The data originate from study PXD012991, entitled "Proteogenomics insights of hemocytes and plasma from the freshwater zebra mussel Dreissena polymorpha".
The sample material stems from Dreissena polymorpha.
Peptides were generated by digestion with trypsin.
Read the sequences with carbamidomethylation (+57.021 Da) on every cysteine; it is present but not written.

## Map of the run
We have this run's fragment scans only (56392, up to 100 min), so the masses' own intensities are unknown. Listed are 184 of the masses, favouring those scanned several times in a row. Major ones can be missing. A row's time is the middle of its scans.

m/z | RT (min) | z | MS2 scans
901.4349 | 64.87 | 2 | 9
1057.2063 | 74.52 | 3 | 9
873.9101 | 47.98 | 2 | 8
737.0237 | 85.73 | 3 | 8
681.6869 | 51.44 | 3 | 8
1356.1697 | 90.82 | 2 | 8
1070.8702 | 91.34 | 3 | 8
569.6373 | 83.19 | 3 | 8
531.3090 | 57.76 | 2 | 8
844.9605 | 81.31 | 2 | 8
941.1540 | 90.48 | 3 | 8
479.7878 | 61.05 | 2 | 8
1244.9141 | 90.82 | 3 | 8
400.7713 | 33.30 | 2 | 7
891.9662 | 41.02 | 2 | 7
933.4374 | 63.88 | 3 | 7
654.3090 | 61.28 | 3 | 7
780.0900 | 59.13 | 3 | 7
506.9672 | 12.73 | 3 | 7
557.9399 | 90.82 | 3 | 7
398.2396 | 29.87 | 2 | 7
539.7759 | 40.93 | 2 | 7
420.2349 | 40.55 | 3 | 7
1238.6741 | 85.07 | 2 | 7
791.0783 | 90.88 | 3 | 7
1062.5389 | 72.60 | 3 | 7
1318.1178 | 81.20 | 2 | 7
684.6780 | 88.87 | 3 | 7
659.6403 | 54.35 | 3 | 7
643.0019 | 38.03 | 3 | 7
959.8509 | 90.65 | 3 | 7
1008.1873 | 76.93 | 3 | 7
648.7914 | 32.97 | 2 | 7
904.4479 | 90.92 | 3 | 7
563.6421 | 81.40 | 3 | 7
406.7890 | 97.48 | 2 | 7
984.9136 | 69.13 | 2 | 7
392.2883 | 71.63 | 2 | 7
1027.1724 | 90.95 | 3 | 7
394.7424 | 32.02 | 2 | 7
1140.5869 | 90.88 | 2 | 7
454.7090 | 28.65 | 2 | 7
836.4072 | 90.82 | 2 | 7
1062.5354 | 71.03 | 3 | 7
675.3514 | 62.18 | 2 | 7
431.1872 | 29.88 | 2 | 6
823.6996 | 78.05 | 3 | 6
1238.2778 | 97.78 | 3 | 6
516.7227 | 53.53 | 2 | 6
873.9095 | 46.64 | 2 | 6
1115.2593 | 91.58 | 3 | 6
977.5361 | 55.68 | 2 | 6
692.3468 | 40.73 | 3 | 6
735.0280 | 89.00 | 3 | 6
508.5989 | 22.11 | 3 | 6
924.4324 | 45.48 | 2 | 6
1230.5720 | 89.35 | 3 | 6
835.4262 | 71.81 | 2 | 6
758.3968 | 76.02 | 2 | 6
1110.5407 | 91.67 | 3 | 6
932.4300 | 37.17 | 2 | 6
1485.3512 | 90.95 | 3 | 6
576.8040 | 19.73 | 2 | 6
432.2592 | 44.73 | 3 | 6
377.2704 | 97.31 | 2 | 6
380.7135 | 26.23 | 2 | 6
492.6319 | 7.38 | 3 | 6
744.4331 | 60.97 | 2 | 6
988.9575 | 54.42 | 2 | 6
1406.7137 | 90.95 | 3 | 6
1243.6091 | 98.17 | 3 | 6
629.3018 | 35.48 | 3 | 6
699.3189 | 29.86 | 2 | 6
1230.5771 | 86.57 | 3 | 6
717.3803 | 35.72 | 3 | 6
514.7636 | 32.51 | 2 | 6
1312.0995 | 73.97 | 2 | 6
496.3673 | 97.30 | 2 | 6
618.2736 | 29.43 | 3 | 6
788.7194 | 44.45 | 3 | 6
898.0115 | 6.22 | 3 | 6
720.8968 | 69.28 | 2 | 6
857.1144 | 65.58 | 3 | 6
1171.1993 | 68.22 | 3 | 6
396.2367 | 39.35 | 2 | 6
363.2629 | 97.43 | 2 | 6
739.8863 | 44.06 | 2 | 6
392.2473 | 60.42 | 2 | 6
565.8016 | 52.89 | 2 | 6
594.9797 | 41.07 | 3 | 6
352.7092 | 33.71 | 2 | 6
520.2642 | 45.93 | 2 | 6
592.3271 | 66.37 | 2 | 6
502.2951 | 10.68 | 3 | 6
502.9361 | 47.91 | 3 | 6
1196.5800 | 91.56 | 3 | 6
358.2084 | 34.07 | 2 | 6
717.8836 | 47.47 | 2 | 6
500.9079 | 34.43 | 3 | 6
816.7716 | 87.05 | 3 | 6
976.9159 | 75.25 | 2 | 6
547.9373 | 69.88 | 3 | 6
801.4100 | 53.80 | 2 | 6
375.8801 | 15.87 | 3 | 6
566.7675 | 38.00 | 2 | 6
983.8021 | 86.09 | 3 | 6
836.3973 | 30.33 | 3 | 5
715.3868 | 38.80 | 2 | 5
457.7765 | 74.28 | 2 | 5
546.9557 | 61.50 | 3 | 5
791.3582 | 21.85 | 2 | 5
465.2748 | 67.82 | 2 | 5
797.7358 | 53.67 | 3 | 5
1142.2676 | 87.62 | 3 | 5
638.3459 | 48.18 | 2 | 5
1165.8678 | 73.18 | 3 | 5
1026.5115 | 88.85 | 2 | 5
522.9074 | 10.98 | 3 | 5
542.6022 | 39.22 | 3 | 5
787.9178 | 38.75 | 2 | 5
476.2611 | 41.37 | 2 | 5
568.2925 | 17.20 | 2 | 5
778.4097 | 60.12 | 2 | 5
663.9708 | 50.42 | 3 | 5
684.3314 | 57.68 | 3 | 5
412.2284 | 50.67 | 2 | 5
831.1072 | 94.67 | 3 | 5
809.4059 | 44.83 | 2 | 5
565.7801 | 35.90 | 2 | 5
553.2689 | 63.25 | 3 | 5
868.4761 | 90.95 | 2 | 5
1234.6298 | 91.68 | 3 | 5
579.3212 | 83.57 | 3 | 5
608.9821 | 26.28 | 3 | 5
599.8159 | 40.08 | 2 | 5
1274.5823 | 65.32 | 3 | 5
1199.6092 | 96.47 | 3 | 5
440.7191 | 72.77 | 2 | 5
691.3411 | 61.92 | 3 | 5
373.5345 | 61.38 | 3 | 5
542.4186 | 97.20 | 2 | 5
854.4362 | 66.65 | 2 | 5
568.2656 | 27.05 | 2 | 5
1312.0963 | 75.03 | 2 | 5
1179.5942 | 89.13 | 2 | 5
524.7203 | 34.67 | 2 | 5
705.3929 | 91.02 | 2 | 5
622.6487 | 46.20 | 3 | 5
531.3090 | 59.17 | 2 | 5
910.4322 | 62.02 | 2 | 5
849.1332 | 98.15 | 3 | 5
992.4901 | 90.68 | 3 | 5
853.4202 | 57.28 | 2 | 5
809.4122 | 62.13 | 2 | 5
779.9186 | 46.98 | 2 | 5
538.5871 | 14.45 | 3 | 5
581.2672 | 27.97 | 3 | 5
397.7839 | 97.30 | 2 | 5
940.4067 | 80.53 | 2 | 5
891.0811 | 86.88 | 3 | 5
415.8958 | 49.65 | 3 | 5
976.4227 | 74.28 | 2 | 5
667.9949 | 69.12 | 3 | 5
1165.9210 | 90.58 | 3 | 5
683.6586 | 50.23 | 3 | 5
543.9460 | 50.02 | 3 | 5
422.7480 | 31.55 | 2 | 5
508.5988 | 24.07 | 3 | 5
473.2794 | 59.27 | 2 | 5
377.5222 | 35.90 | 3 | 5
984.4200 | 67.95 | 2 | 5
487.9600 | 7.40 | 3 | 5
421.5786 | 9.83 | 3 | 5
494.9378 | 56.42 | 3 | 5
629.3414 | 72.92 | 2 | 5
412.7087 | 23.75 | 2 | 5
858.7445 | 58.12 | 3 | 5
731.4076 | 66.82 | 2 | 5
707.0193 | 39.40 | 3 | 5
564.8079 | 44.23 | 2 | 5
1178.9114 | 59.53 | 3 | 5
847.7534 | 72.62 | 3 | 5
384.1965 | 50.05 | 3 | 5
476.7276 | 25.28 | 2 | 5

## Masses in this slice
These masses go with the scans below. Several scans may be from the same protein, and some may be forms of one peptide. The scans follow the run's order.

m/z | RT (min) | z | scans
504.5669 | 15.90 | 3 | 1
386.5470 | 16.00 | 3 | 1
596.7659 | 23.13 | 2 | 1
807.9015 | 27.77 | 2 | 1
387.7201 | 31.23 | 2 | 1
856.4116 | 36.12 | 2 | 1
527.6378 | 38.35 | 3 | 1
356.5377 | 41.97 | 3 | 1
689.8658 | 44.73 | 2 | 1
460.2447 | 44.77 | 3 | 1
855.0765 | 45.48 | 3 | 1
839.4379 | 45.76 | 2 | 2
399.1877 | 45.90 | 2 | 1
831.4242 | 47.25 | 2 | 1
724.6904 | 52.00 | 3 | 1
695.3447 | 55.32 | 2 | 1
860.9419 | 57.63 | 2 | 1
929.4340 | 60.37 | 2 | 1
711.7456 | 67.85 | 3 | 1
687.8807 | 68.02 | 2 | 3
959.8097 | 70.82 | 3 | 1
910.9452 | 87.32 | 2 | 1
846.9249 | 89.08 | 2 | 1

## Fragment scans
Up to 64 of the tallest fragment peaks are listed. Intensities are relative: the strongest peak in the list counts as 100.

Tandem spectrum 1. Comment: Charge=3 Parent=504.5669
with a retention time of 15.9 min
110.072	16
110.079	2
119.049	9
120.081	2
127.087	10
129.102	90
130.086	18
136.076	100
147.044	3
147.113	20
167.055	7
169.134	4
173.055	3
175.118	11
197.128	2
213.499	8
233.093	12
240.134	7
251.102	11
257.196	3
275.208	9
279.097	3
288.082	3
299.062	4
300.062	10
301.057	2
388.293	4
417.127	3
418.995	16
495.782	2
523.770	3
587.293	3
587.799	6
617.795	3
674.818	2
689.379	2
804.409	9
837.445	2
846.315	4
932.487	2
Explained peaks: {"147.11": "y1", "275.21": "y2", "388.29": "y3", "689.38": "y6", "804.41": "y7", "674.82": "y12^2+", "279.10": "b2", "129.10": "y1-18", "130.09": "y1-17", "257.20": "y2-18", "251.10": "a2", "173.06": "int(DG)", "288.08": "int(DGD)", "417.13": "int(DGDE)", "136.08": "immonium Y"}
Leading candidate: YDGDEKDADDIKK
Conf.: 99%
From: ERp29 N-terminal domain-containing protein (DPMN_016029, A0A9D4NDZ4)

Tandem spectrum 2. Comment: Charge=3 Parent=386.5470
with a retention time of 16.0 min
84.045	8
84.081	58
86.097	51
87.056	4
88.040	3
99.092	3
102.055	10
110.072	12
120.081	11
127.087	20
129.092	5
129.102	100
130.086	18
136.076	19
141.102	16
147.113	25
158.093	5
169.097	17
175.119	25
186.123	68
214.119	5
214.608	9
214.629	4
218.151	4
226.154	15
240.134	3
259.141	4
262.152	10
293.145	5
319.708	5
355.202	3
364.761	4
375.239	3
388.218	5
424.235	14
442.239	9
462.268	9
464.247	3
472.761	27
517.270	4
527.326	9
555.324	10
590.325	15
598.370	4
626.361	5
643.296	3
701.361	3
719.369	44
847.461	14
Explained peaks: {"175.12": "y1", "262.15": "y2", "375.24": "y3", "462.27": "y4", "590.33": "y5", "719.37": "y6", "847.46": "y7", "424.24": "y7^2+", "472.76": "y8^2+", "214.12": "b2", "158.09": "y1-17", "701.36": "y6-18", "464.25": "y8-17^2+", "87.06": "a1", "186.12": "a2", "226.15": "int(PK)", "84.05": "immonium E-18", "84.08": "immonium K-17", "86.10": "immonium L/I", "102.06": "immonium E"}
Leading candidate: NVPKEQSISR
Conf.: 99%
From: Serine/threonine-protein kinase 11-interacting protein (DPMN_056836, A0A9D4CV64)

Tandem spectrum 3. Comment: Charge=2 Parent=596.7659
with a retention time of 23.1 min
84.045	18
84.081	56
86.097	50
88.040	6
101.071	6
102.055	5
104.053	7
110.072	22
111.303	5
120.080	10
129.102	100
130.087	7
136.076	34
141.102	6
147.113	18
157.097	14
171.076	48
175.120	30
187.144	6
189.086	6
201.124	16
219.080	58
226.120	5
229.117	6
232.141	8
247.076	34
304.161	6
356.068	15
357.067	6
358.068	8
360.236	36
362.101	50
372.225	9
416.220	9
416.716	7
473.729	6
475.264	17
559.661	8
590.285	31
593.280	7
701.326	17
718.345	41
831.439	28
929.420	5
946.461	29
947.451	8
Explained peaks: {"175.12": "y1", "232.14": "y2", "360.24": "y3", "475.26": "y4", "590.29": "y5", "718.35": "y6", "831.44": "y7", "416.22": "y7^2+", "946.46": "y8", "473.73": "y8^2+", "247.08": "b2", "362.10": "b3", "701.33": "y6-17", "929.42": "y8-17", "88.04": "a1", "219.08": "a2", "201.12": "int(DL-28)", "229.12": "int(DL)", "84.05": "immonium Q-17", "84.08": "immonium K-17", "86.10": "immonium L/I", "101.07": "immonium Q", "104.05": "immonium M"}
Leading candidate: DMDLQDDKGR
Conf.: 99%
From: Heat shock 70 kDa protein (DPMN_116257, A0A9D4KMT0)

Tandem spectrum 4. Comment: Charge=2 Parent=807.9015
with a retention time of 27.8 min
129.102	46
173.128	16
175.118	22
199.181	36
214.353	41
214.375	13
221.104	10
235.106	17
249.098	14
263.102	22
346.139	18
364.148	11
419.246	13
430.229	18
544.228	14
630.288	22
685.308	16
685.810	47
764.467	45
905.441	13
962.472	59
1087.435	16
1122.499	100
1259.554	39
Explained peaks: {"175.12": "y1", "419.25": "y3", "905.44": "y7", "962.47": "y8", "1122.50": "y9", "1259.55": "y10", "630.29": "y10^2+", "685.31": "y11-18^2+", "685.81": "y11-17^2+", "199.18": "a2"}
Leading candidate: IIQHCGTQQEMLR with an M+1 precursor
Conf.: 99%
From: dynamin GTPase (DPMN_129949, A0A9D4H239)

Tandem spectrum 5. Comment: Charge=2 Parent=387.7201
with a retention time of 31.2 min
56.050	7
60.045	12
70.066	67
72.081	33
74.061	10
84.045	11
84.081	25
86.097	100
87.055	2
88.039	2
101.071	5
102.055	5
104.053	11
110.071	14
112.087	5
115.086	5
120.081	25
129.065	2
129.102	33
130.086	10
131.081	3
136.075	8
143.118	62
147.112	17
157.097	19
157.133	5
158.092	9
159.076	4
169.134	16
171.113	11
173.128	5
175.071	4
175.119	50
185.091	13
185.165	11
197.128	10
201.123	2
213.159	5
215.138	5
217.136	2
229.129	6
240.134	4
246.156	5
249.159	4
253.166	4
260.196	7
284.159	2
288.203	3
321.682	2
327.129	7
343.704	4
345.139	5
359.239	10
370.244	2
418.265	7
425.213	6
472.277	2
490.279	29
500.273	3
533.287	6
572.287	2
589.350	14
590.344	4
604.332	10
Explained peaks: {"175.12": "y1", "246.16": "y2", "359.24": "y3", "490.28": "y4", "589.35": "y5", "343.70": "y6^2+", "185.09": "b2", "284.16": "b3", "158.09": "y1-17", "229.13": "y2-17", "60.05": "a1", "157.10": "a2", "169.13": "int(PV-28)", "197.13": "int(PV)", "70.07": "immonium P", "72.08": "immonium V", "86.10": "immonium L/I", "104.05": "immonium M", "112.09": "immonium R-17"}
Leading candidate: SPVMIAR with an M+1 precursor
Conf.: 99%
From: Serine/threonine-protein kinase 11-interacting protein (DPMN_056836, A0A9D4CV64)

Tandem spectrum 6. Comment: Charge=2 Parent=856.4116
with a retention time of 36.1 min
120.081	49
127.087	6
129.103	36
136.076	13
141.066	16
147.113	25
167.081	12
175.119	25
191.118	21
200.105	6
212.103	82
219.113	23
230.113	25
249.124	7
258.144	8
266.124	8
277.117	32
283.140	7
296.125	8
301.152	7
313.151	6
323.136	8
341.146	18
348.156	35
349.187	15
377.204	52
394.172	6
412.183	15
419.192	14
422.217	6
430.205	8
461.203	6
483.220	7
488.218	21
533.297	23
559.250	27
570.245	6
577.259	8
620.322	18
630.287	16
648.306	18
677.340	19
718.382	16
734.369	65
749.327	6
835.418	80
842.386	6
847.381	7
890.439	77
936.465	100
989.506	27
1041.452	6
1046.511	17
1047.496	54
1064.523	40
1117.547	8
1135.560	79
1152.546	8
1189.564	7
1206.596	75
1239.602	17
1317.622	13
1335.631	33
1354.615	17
Explained peaks: {"147.11": "y1", "377.20": "y3", "533.30": "y5", "620.32": "y6", "677.34": "y7", "734.37": "y8", "835.42": "y9", "936.47": "y10", "1064.52": "y11", "1135.56": "y12", "1206.60": "y13", "230.11": "b3", "577.26": "b6", "648.31": "b7", "1335.63": "b15", "129.10": "y1-18", "258.14": "y2-18", "1046.51": "y11-18", "1047.50": "y11-17", "1117.55": "y12-18", "1189.56": "y13-17", "141.07": "b2-18", "212.10": "b3-18", "488.22": "b5-18", "559.25": "b6-18", "630.29": "b7-18", "1317.62": "b15-18", "191.12": "int(AF-28)", "200.11": "int(AQ)", "219.11": "int(AF)", "249.12": "int(FE-28)", "277.12": "int(FE)", "283.14": "int(AQT-18)", "301.15": "int(AQT)", "348.16": "int(AFE)", "419.19": "int(AFEA)", "120.08": "immonium F"}
Leading candidate: GTAFEAAQTTGGSGVTEK
Conf.: 99%
From: Electron transfer flavoprotein alpha/beta-subunit N-terminal domain-containing protein (DPMN_110418, A0A9D4KCJ6)

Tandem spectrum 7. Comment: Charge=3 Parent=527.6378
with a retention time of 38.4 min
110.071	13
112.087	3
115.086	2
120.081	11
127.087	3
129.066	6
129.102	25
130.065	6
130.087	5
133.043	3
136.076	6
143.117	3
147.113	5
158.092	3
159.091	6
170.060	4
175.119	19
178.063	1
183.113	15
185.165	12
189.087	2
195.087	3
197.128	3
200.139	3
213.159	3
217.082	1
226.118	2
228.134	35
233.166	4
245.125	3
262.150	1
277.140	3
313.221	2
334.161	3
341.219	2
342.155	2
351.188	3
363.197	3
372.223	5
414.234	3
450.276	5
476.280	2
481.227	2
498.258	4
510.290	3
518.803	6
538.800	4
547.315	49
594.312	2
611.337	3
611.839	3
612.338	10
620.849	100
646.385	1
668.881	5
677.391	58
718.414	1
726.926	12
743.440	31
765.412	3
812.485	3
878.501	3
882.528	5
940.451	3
Explained peaks: {"175.12": "y1", "262.15": "y2", "363.20": "y3", "476.28": "y4", "547.32": "y5", "646.39": "y6", "743.44": "y7", "372.22": "y7^2+", "450.28": "y8^2+", "518.80": "y9^2+", "620.85": "y11^2+", "677.39": "y12^2+", "726.93": "y13^2+", "129.07": "b2", "228.13": "b3", "341.22": "b4", "158.09": "y1-17", "245.13": "y2-17", "510.29": "y9-17^2+", "538.80": "y10-17^2+", "611.84": "y11-18^2+", "612.34": "y11-17^2+", "668.88": "y12-17^2+", "718.41": "y13-17^2+", "200.14": "a3", "313.22": "a4", "185.17": "int(VI-28)", "189.09": "int(TS)", "195.09": "int(GH)", "197.13": "int(PV)", "213.16": "int(VI)", "342.16": "int(FGH)", "351.19": "int(GHR)", "498.26": "int(FGHR)", "110.07": "immonium H", "112.09": "immonium R-17", "120.08": "immonium F"}
Leading candidate: GAVIFGHRPVAITSR
Conf.: 99%
From: Heat shock 70 kDa protein (DPMN_116257, A0A9D4KMT0)

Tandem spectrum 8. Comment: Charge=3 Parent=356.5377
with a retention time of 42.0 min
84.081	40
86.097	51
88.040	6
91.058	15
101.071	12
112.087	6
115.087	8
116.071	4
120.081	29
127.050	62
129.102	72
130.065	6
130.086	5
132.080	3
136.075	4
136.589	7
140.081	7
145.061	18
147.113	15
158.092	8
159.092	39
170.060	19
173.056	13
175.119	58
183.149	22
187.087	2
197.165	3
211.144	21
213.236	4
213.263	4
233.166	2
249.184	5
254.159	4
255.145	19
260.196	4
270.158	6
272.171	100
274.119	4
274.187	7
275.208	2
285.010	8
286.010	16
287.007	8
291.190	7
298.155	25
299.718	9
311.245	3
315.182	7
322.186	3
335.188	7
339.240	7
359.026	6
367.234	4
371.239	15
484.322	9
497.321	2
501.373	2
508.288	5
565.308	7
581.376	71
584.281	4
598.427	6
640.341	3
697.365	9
Explained peaks: {"175.12": "y1", "272.17": "y2", "136.59": "y2^2+", "484.32": "y4", "581.38": "y5", "291.19": "y5^2+", "584.28": "b5", "158.09": "y1-17", "254.16": "y2-18", "255.15": "y2-17", "86.10": "immonium L/I", "112.09": "immonium R-17", "136.08": "immonium Y"}
Leading candidate: SHYVPVLPR
Conf.: 80%
Other candidates: SHYVPLVPR (10%); anything else (10%)
From: Uncharacterized protein (DPMN_152613, A0A9D4J7H8), if the peptide is right

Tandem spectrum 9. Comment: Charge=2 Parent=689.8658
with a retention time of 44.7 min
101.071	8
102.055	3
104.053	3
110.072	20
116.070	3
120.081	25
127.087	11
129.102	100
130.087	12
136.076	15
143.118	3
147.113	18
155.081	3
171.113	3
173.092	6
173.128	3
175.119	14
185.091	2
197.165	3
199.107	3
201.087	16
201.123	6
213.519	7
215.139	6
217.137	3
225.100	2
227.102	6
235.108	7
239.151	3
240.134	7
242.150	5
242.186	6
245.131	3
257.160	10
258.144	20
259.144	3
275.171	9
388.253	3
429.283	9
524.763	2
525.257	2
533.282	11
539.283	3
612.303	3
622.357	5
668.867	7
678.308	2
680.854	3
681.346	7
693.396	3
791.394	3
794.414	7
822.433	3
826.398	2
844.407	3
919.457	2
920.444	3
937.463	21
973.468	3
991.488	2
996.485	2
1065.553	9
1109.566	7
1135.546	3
Explained peaks: {"147.11": "y1", "275.17": "y2", "388.25": "y3", "622.36": "y5", "693.40": "y6", "822.43": "y7", "937.46": "y8", "1065.55": "y9", "533.28": "y9^2+", "201.09": "b2", "844.41": "b8", "991.49": "b9", "129.10": "y1-18", "130.09": "y1-17", "257.16": "y2-18", "258.14": "y2-17", "919.46": "y8-18", "920.44": "y8-17", "524.76": "y9-17^2+", "539.28": "b5-18", "826.40": "b8-18", "973.47": "b9-18", "102.06": "a1", "173.09": "a2", "680.85": "parent-18^2+", "681.35": "parent-17^2+", "101.07": "immonium Q", "120.08": "immonium F"}
Leading candidate: EALKDEASFLQK
Conf.: 99%
From: dynamin GTPase (DPMN_129949, A0A9D4H239)

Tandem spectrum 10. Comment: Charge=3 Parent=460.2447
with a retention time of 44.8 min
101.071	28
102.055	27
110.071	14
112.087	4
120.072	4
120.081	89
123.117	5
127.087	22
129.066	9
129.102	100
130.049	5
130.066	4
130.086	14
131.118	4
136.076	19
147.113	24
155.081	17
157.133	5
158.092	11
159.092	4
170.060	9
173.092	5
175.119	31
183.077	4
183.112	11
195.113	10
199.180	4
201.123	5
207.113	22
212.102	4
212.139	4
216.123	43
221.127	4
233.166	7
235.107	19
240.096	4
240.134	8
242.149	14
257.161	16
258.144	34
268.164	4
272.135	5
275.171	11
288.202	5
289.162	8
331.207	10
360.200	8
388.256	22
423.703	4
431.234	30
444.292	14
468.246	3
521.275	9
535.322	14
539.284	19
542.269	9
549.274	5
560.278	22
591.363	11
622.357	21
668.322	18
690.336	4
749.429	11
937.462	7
The same neutral mass as scan 9, at another charge and at about the same time. Shared peaks include that scan's y1, y2, y3, y5 and y8.
Explained peaks: {"147.11": "y1", "275.17": "y2", "388.26": "y3", "535.32": "y4", "268.16": "y4^2+", "622.36": "y5", "937.46": "y8", "129.10": "y1-18", "130.09": "y1-17", "257.16": "y2-18", "258.14": "y2-17", "183.08": "b2-18", "539.28": "b5-18", "668.32": "b6-18", "102.06": "a1", "173.09": "a2", "101.07": "immonium Q", "120.08": "immonium F"}
Leading candidate: EALKDEASFLQK
Conf.: 99%
From: dynamin GTPase (DPMN_129949, A0A9D4H239)

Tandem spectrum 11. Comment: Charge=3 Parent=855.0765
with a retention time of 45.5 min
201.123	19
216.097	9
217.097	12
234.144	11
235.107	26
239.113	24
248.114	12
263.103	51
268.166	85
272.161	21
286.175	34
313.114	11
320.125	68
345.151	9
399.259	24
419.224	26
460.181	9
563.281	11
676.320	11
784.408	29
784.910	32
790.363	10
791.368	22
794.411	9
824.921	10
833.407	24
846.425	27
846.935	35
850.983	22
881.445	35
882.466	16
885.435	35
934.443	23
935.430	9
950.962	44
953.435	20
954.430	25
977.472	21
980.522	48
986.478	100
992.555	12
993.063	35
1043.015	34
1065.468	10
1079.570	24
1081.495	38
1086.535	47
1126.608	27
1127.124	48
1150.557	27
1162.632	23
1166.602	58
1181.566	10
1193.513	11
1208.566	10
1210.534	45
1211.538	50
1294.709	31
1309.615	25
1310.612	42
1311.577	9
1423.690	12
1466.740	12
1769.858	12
Explained peaks: {"234.14": "y2", "794.41": "y7", "881.45": "y8", "980.52": "y9", "1079.57": "y10", "1166.60": "y11", "1294.71": "y12", "1466.74": "y14", "784.41": "y15^2+", "1769.86": "y17", "885.44": "y17^2+", "950.96": "y18^2+", "986.48": "y19^2+", "1043.02": "y20^2+", "1086.54": "y21^2+", "1150.56": "y23^2+", "263.10": "b2", "320.13": "b3", "1208.57": "b24^2+", "563.28": "y5-18", "833.41": "y16-17^2+", "977.47": "y19-18^2+", "460.18": "b5-18", "235.11": "a2", "201.12": "int(SI)", "216.10": "int(GAS)", "268.17": "int(SVV-18)", "272.16": "int(ASI)", "286.18": "int(SVV)", "784.91": "y15^2+ iso1"}
Leading candidate: FDGASIAMSDTGDKSVVSGRPSYSK with an M+1 precursor
Conf.: 99%
From: Ig-like domain-containing protein (DPMN_062585, A0A9D4HJH1)

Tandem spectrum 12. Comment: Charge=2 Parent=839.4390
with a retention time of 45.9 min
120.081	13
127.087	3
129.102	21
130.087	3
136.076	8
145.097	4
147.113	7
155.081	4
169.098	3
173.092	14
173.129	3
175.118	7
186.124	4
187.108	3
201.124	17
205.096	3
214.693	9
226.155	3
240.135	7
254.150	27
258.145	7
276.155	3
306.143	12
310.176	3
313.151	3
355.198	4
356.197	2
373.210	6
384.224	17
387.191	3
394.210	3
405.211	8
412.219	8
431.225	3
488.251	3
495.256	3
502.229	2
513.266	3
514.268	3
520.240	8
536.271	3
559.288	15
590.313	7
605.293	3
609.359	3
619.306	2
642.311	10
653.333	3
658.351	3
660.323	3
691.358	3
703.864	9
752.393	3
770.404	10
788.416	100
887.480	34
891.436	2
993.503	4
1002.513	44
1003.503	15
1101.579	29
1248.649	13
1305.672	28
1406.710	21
Explained peaks: {"147.11": "y1", "276.16": "y2", "590.31": "y5", "691.36": "y6", "788.42": "y7", "887.48": "y8", "1002.51": "y9", "1101.58": "y10", "1248.65": "y11", "1305.67": "y12", "653.33": "y12^2+", "1406.71": "y13", "703.86": "y13^2+", "173.09": "b2", "373.21": "b4", "129.10": "y1-18", "130.09": "y1-17", "258.15": "y2-18", "387.19": "y3-18", "770.40": "y7-18", "155.08": "b2-18", "254.15": "b3-18", "355.20": "b4-18", "412.22": "b5-18", "559.29": "b6-18", "658.35": "b7-18", "145.10": "a2", "173.13": "int(TV-28)", "186.12": "int(GK)", "201.12": "int(TV)", "205.10": "int(GF)", "306.14": "int(TGF)", "384.22": "int(PTGK)", "405.21": "int(VTGF)", "513.27": "int(PTGKE)", "642.31": "int(PTGKEE)", "120.08": "immonium F"}
Leading candidate: ATVTGFVDVPTGKEEK
Conf.: 99%
From: Cathepsin L (DPMN_046119, A0A9D4D7B4)

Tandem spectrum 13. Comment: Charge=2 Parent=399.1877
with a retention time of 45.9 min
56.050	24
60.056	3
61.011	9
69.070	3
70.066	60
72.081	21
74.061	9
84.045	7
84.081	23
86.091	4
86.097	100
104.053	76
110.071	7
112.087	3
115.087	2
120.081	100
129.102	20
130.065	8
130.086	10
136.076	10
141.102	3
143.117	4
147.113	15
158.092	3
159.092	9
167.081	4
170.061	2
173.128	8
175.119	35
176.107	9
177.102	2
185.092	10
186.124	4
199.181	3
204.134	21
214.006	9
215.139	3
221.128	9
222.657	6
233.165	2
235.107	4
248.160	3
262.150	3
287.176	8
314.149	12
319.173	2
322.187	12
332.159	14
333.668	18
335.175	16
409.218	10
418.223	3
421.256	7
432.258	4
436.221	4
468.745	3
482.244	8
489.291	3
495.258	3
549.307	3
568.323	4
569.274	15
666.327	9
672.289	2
Explained peaks: {"147.11": "y1", "204.13": "y2", "335.18": "y3", "482.24": "y4", "569.27": "y5", "666.33": "y6", "333.67": "y6^2+", "129.10": "y1-18", "130.09": "y1-17", "186.12": "y2-18", "167.08": "int(PS-18)", "185.09": "int(PS)", "235.11": "int(SF)", "314.15": "int(PSF-18)", "332.16": "int(PSF)", "70.07": "immonium P", "84.08": "immonium K-17", "104.05": "immonium M", "120.08": "immonium F"}
Leading candidate: MPSFMGK
Conf.: 99%
From: dynamin GTPase (DPMN_129949, A0A9D4H239)

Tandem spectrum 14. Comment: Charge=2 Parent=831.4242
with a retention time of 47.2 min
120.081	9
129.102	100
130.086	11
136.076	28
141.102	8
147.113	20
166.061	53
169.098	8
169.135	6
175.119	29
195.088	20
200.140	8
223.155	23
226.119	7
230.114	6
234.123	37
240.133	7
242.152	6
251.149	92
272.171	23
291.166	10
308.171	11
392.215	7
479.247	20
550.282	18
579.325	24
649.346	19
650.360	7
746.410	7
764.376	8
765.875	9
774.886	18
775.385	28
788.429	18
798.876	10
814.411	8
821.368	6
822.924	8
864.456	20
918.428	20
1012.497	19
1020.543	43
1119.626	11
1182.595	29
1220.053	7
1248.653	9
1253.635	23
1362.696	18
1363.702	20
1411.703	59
Explained peaks: {"147.11": "y1", "291.17": "y3", "392.22": "y4", "479.25": "y5", "550.28": "y6", "649.35": "y7", "764.38": "y8", "1012.50": "y10", "1182.60": "y12", "1253.64": "y13", "1411.70": "y15", "774.89": "y16^2+", "251.15": "b2", "308.17": "b3", "650.36": "b7", "129.10": "y1-18", "130.09": "y1-17", "765.88": "y16-18^2+", "223.16": "a2", "195.09": "int(HG)", "230.11": "int(GTA)", "242.15": "int(AGL)", "120.08": "immonium F", "775.39": "y16^2+ iso1"}
Leading candidate: IHGTAGLTFDVASTGSK
Conf.: 90%
From: Heat shock 70 kDa protein (DPMN_116257, A0A9D4KMT0)

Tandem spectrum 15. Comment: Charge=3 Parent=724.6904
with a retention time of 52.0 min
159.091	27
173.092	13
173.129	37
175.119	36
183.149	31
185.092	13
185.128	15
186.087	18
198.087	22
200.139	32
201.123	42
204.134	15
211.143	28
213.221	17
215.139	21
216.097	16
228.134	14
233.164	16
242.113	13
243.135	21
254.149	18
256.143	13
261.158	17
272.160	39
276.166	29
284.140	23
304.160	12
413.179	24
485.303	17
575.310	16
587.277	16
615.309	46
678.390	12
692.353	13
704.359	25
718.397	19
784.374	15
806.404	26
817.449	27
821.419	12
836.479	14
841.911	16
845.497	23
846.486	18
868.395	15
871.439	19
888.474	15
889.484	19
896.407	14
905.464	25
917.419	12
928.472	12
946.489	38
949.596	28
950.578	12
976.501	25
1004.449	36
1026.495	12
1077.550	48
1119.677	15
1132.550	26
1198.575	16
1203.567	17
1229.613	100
Explained peaks: {"204.13": "y2", "575.31": "y5", "704.36": "y6", "817.45": "y7", "946.49": "y8", "1132.55": "y9", "1229.61": "y10", "615.31": "y10^2+", "871.44": "y16^2+", "216.10": "b3", "928.47": "y8-18", "198.09": "b3-18", "413.18": "b5-18", "242.11": "int(SGP)", "159.09": "immonium W"}
Leading candidate: GSANTTGSGPLPWEIEENKGK
Conf.: 90%
From: Serine/threonine-protein kinase 11-interacting protein (DPMN_056836, A0A9D4CV64)

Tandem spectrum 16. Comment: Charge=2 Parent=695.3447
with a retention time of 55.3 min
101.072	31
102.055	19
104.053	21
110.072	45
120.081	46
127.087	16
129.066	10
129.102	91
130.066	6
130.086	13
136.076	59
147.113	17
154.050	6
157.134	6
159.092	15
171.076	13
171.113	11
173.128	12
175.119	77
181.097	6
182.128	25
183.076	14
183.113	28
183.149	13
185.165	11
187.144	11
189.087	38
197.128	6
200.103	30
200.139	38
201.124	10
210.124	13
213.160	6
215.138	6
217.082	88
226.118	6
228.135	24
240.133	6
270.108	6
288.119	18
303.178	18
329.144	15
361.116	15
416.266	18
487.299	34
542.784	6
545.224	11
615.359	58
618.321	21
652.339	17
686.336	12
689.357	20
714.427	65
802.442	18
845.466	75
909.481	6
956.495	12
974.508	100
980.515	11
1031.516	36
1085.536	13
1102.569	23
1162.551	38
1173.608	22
Explained peaks: {"175.12": "y1", "303.18": "y2", "416.27": "y3", "487.30": "y4", "615.36": "y5", "714.43": "y6", "845.47": "y7", "974.51": "y8", "1102.57": "y9", "1173.61": "y10", "217.08": "b2", "288.12": "b3", "545.22": "b5", "956.50": "y8-18", "1085.54": "y9-17", "542.78": "y9-18^2+", "270.11": "b3-18", "189.09": "a2", "686.34": "parent-18^2+", "200.10": "int(AQ)", "200.14": "int(VQ-28)", "228.14": "int(VQ)", "329.14": "int(EAQ)", "101.07": "immonium Q", "102.06": "immonium E", "104.05": "immonium M"}
Leading candidate: SEAQEMVQALQR
Conf.: 99%
From: dynamin GTPase (DPMN_129949, A0A9D4H239)

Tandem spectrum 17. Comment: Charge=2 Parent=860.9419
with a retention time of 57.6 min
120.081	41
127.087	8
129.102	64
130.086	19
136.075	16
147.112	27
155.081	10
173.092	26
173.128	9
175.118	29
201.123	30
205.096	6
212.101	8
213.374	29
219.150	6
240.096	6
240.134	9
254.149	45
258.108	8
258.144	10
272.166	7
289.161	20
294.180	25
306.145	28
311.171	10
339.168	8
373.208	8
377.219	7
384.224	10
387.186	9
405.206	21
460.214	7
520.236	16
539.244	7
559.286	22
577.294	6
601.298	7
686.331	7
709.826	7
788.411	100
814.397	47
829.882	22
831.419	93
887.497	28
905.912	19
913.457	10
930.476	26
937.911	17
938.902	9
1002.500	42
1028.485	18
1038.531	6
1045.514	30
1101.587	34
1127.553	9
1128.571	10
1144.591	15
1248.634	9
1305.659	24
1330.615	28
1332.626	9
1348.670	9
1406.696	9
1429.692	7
Explained peaks: {"147.11": "y1", "831.42": "y7", "1045.51": "y9", "1144.59": "y10", "1348.67": "y12", "173.09": "b2", "373.21": "b4", "577.29": "b6", "129.10": "y1-18", "130.09": "y1-17", "258.14": "y2-18", "387.19": "y3-18", "814.40": "y7-17", "913.46": "y8-17", "1028.49": "y9-17", "155.08": "b2-18", "254.15": "b3-18", "559.29": "b6-18", "306.15": "int(TGF)", "120.08": "immonium F"}
Leading candidate: ATVTGFVDVPTGK(carb)EEK
Conf.: 35%
Other candidates: anything else (65%)
From: Cathepsin L (DPMN_046119, A0A9D4D7B4), if the peptide is right

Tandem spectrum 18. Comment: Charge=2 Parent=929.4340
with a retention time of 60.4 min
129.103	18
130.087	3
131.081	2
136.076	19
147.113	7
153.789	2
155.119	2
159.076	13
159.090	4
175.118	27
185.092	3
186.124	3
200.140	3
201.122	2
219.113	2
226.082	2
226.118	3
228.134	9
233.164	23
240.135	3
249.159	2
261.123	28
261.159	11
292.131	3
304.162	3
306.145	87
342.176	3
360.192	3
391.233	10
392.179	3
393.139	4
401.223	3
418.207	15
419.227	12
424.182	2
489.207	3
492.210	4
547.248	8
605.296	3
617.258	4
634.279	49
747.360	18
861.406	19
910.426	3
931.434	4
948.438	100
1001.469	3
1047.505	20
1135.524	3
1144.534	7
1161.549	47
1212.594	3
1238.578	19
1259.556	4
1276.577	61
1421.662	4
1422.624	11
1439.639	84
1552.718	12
Explained peaks: {"175.12": "y1", "304.16": "y2", "418.21": "y3", "547.25": "y4", "634.28": "y5", "747.36": "y6", "861.41": "y7", "948.44": "y8", "1047.51": "y9", "1161.55": "y10", "1276.58": "y11", "1439.64": "y12", "1552.72": "y13", "159.08": "b2", "306.15": "b3", "419.23": "b4", "910.43": "b8", "617.26": "y5-17", "1259.56": "y11-17", "1422.62": "y12-17", "131.08": "a2", "391.23": "a4", "200.14": "int(NI-28)", "201.12": "int(IS)", "219.11": "int(AF)", "228.13": "int(NI)", "233.16": "int(FI-28)", "261.16": "int(FI)", "392.18": "int(IYD)", "393.14": "int(YDN)", "492.21": "int(YDNV)", "136.08": "immonium Y"}
Leading candidate: SAFIYDNVSNISENER
Conf.: 99%
From: Serine/threonine-protein kinase 11-interacting protein (DPMN_056836, A0A9D4CV64)

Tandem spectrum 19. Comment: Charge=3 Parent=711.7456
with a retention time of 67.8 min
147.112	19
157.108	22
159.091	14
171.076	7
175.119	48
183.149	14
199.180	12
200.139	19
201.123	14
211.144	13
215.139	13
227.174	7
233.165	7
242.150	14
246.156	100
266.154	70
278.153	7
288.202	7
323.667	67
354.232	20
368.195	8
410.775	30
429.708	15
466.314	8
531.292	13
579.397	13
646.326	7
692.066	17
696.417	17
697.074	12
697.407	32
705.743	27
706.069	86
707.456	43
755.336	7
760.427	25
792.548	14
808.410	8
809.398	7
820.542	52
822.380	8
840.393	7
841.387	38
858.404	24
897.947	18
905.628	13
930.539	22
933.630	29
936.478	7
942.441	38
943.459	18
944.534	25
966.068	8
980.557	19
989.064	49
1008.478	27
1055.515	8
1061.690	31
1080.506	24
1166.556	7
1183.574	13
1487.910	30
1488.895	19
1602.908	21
Explained peaks: {"175.12": "y1", "246.16": "y2", "266.15": "y4^2+", "646.33": "y5", "323.67": "y5^2+", "858.40": "y7", "429.71": "y7^2+", "989.06": "y17^2+", "466.31": "b4", "579.40": "b5", "707.46": "b6", "354.23": "b6^2+", "820.54": "b7", "410.78": "b7^2+", "933.63": "b8", "1061.69": "b9", "1487.91": "b13", "1602.91": "b14", "944.53": "b16^2+", "157.11": "y1-18", "840.39": "y7-18", "841.39": "y7-17", "1055.52": "y9-17", "1183.57": "y10-17", "980.56": "y17-17^2+", "792.55": "a7", "905.63": "a8", "705.74": "parent-18^3+", "706.07": "parent-17^3+", "183.15": "int(PL-28)", "199.18": "int(LI-28)", "211.14": "int(PL)", "215.14": "int(IT)", "227.17": "int(LI)", "242.15": "int(LQ)"}
Leading candidate: RPLVLQLIQITPDDREAR
Conf.: 99%
From: dynamin GTPase (DPMN_129949, A0A9D4H239)

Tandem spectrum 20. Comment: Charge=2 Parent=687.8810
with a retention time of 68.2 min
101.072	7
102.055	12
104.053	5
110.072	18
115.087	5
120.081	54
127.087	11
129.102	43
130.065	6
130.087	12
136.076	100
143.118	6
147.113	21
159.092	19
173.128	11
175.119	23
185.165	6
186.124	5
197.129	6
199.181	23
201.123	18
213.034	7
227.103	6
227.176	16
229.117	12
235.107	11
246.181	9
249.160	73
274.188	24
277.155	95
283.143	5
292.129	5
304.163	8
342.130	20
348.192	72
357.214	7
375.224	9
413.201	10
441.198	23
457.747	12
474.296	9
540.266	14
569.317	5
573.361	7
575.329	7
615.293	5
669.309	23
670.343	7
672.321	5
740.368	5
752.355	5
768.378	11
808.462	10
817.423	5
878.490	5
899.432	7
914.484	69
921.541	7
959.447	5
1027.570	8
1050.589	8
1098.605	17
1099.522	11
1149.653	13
Explained peaks: {"147.11": "y1", "246.18": "y2", "375.22": "y3", "474.30": "y4", "573.36": "y5", "817.42": "y7", "914.48": "y8", "457.75": "y8^2+", "1027.57": "y9", "1098.61": "y10", "277.16": "b2", "348.19": "b3", "129.10": "y1-18", "130.09": "y1-17", "357.21": "y3-18", "249.16": "a2", "201.12": "int(VE-28)", "227.10": "int(PE)", "229.12": "int(VE)", "235.11": "int(YA)", "342.13": "int(PED)", "441.20": "int(PEDV)", "540.27": "int(PEDVV)", "669.31": "int(PEDVVE)", "102.06": "immonium E", "136.08": "immonium Y"}
Leading candidate: IYALPEDVVEVK
Conf.: 99%
From: Calponin-homology (CH) domain-containing protein (DPMN_006173, A0A9D4RV60)

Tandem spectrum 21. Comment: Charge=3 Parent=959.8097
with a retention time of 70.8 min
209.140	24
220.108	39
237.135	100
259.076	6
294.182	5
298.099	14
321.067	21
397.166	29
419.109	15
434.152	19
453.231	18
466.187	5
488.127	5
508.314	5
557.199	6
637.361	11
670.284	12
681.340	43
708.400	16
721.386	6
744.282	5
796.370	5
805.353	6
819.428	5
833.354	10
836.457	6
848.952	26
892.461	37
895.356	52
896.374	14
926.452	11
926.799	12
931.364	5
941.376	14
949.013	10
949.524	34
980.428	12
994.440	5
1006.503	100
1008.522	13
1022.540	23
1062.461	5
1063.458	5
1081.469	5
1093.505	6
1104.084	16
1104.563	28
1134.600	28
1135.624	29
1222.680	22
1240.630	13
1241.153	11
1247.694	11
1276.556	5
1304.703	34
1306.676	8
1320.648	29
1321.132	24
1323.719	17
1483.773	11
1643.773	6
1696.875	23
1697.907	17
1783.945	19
Explained peaks: none made
Leading candidate: none found

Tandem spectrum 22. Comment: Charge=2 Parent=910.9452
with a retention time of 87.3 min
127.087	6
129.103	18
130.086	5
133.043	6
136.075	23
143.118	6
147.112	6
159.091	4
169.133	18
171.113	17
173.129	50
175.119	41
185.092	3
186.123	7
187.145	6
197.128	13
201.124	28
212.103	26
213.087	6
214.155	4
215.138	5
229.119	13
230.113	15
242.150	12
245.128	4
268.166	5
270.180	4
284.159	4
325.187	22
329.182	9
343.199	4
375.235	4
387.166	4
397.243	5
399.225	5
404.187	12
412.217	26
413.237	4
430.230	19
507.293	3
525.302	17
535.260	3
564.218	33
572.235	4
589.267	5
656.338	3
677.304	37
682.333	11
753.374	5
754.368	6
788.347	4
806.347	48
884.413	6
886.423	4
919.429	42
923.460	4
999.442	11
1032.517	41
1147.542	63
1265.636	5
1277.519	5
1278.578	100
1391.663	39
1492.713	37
Explained peaks: {"175.12": "y1", "404.19": "y4", "564.22": "y5", "677.30": "y6", "806.35": "y7", "919.43": "y8", "1032.52": "y9", "1147.54": "y10", "1278.58": "y11", "1391.66": "y12", "1492.71": "y13", "201.12": "b2", "329.18": "b3", "430.23": "b4", "387.17": "y4-17", "412.22": "b4-18", "525.30": "b5-18", "656.34": "b6-18", "173.13": "a2", "187.15": "int(TL-28)", "197.13": "int(TL-18)", "212.10": "int(QT-18)", "214.16": "int(LQ-28)", "215.14": "int(TL)", "229.12": "int(DL)", "230.11": "int(QT)", "242.15": "int(LQ)", "325.19": "int(LQT-18)", "343.20": "int(LQT)", "133.04": "immonium C(cam)"}
Leading candidate: SLQTLMDLLEICGGDR
Conf.: 99%
From: Serine/threonine-protein kinase 11-interacting protein (DPMN_056836, A0A9D4CV64)

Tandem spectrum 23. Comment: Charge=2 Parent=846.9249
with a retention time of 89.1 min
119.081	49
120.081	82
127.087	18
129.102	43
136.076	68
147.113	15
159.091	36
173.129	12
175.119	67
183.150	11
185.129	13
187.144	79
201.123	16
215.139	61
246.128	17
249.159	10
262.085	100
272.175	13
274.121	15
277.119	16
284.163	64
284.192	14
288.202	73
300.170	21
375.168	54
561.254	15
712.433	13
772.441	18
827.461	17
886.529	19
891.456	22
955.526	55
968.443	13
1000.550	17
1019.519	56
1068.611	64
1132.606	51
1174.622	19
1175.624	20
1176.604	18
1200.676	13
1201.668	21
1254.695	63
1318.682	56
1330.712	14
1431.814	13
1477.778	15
Explained peaks: {"175.12": "y1", "288.20": "y2", "891.46": "y7", "1019.52": "y8", "1132.61": "y9", "1318.68": "y10", "262.09": "b2", "375.17": "b3", "561.25": "b4", "712.43": "y6-64", "827.46": "y7-64", "955.53": "y8-64", "1068.61": "y9-64", "159.09": "immonium W"}
Leading candidate: TCIWIQDLLM(ox)DLR
Conf.: 99%
From: Adenylosuccinate lyase (DPMN_026088, A0A9D4LRW3)

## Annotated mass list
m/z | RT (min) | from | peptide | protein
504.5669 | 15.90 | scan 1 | YDGDEKDADDIKK | ERp29 N-terminal domain-containing protein (A0A9D4NDZ4)
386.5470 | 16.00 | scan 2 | NVPKEQSISR | Serine/threonine-protein kinase 11-interacting protein (A0A9D4CV64)
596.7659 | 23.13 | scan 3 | DMDLQDDKGR | Heat shock 70 kDa protein (A0A9D4KMT0)
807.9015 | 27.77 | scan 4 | IIQHCGTQQEMLR with an M+1 precursor | dynamin GTPase (A0A9D4H239)
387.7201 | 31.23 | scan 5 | SPVMIAR with an M+1 precursor | Serine/threonine-protein kinase 11-interacting protein (A0A9D4CV64)
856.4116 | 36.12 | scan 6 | GTAFEAAQTTGGSGVTEK | Electron transfer flavoprotein alpha/beta-subunit N-terminal domain-containing protein (A0A9D4KCJ6)
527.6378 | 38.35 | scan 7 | GAVIFGHRPVAITSR | Heat shock 70 kDa protein (A0A9D4KMT0)
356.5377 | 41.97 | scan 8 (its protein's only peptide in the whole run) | SHYVPVLPR (uncertain) | Uncharacterized protein (A0A9D4J7H8), if the peptide is right (rests on one peptide)
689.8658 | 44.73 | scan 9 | EALKDEASFLQK | dynamin GTPase (A0A9D4H239)
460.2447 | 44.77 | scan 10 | EALKDEASFLQK | dynamin GTPase (A0A9D4H239)
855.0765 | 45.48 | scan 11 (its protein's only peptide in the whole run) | FDGASIAMSDTGDKSVVSGRPSYSK with an M+1 precursor | Ig-like domain-containing protein (A0A9D4HJH1) (rests on one peptide)
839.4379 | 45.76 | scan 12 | ATVTGFVDVPTGKEEK | Cathepsin L (A0A9D4D7B4)
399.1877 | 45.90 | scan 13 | MPSFMGK | dynamin GTPase (A0A9D4H239)
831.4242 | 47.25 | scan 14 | IHGTAGLTFDVASTGSK | Heat shock 70 kDa protein (A0A9D4KMT0)
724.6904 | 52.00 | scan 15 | GSANTTGSGPLPWEIEENKGK | Serine/threonine-protein kinase 11-interacting protein (A0A9D4CV64)
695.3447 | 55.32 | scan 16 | SEAQEMVQALQR | dynamin GTPase (A0A9D4H239)
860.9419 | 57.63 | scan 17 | ATVTGFVDVPTGK(carb)EEK (only a guess) | Cathepsin L (A0A9D4D7B4), if the peptide is right
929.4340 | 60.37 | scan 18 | SAFIYDNVSNISENER | Serine/threonine-protein kinase 11-interacting protein (A0A9D4CV64)
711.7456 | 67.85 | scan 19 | RPLVLQLIQITPDDREAR | dynamin GTPase (A0A9D4H239)
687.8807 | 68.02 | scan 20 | IYALPEDVVEVK | Calponin-homology (CH) domain-containing protein (A0A9D4RV60)
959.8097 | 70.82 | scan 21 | not assigned | -
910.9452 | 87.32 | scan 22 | SLQTLMDLLEICGGDR | Serine/threonine-protein kinase 11-interacting protein (A0A9D4CV64)
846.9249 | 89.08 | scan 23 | TCIWIQDLLM(ox)DLR | Adenylosuccinate lyase (A0A9D4LRW3)

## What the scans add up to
- Scans 2, 5, 15, 18 and 22: 5 peptides of Serine/threonine-protein kinase 11-interacting protein (DPMN_056836, A0A9D4CV64). These scans cover residues 100-106, 141-156, 830-839, 1242-1257 and 1283-1303 of its 1618 residues.
- Scans 3, 7 and 14: 3 peptides of Heat shock 70 kDa protein (DPMN_116257, A0A9D4KMT0). These scans cover residues 115-124, 212-228 and 433-447 of its 584 residues.
- Scans 4, 9, 10, 13, 16 and 19: 5 peptides of dynamin GTPase (DPMN_129949, A0A9D4H239). These scans cover residues 61-78, 261-272, 443-455, 561-567 and 688-699 of its 713 residues.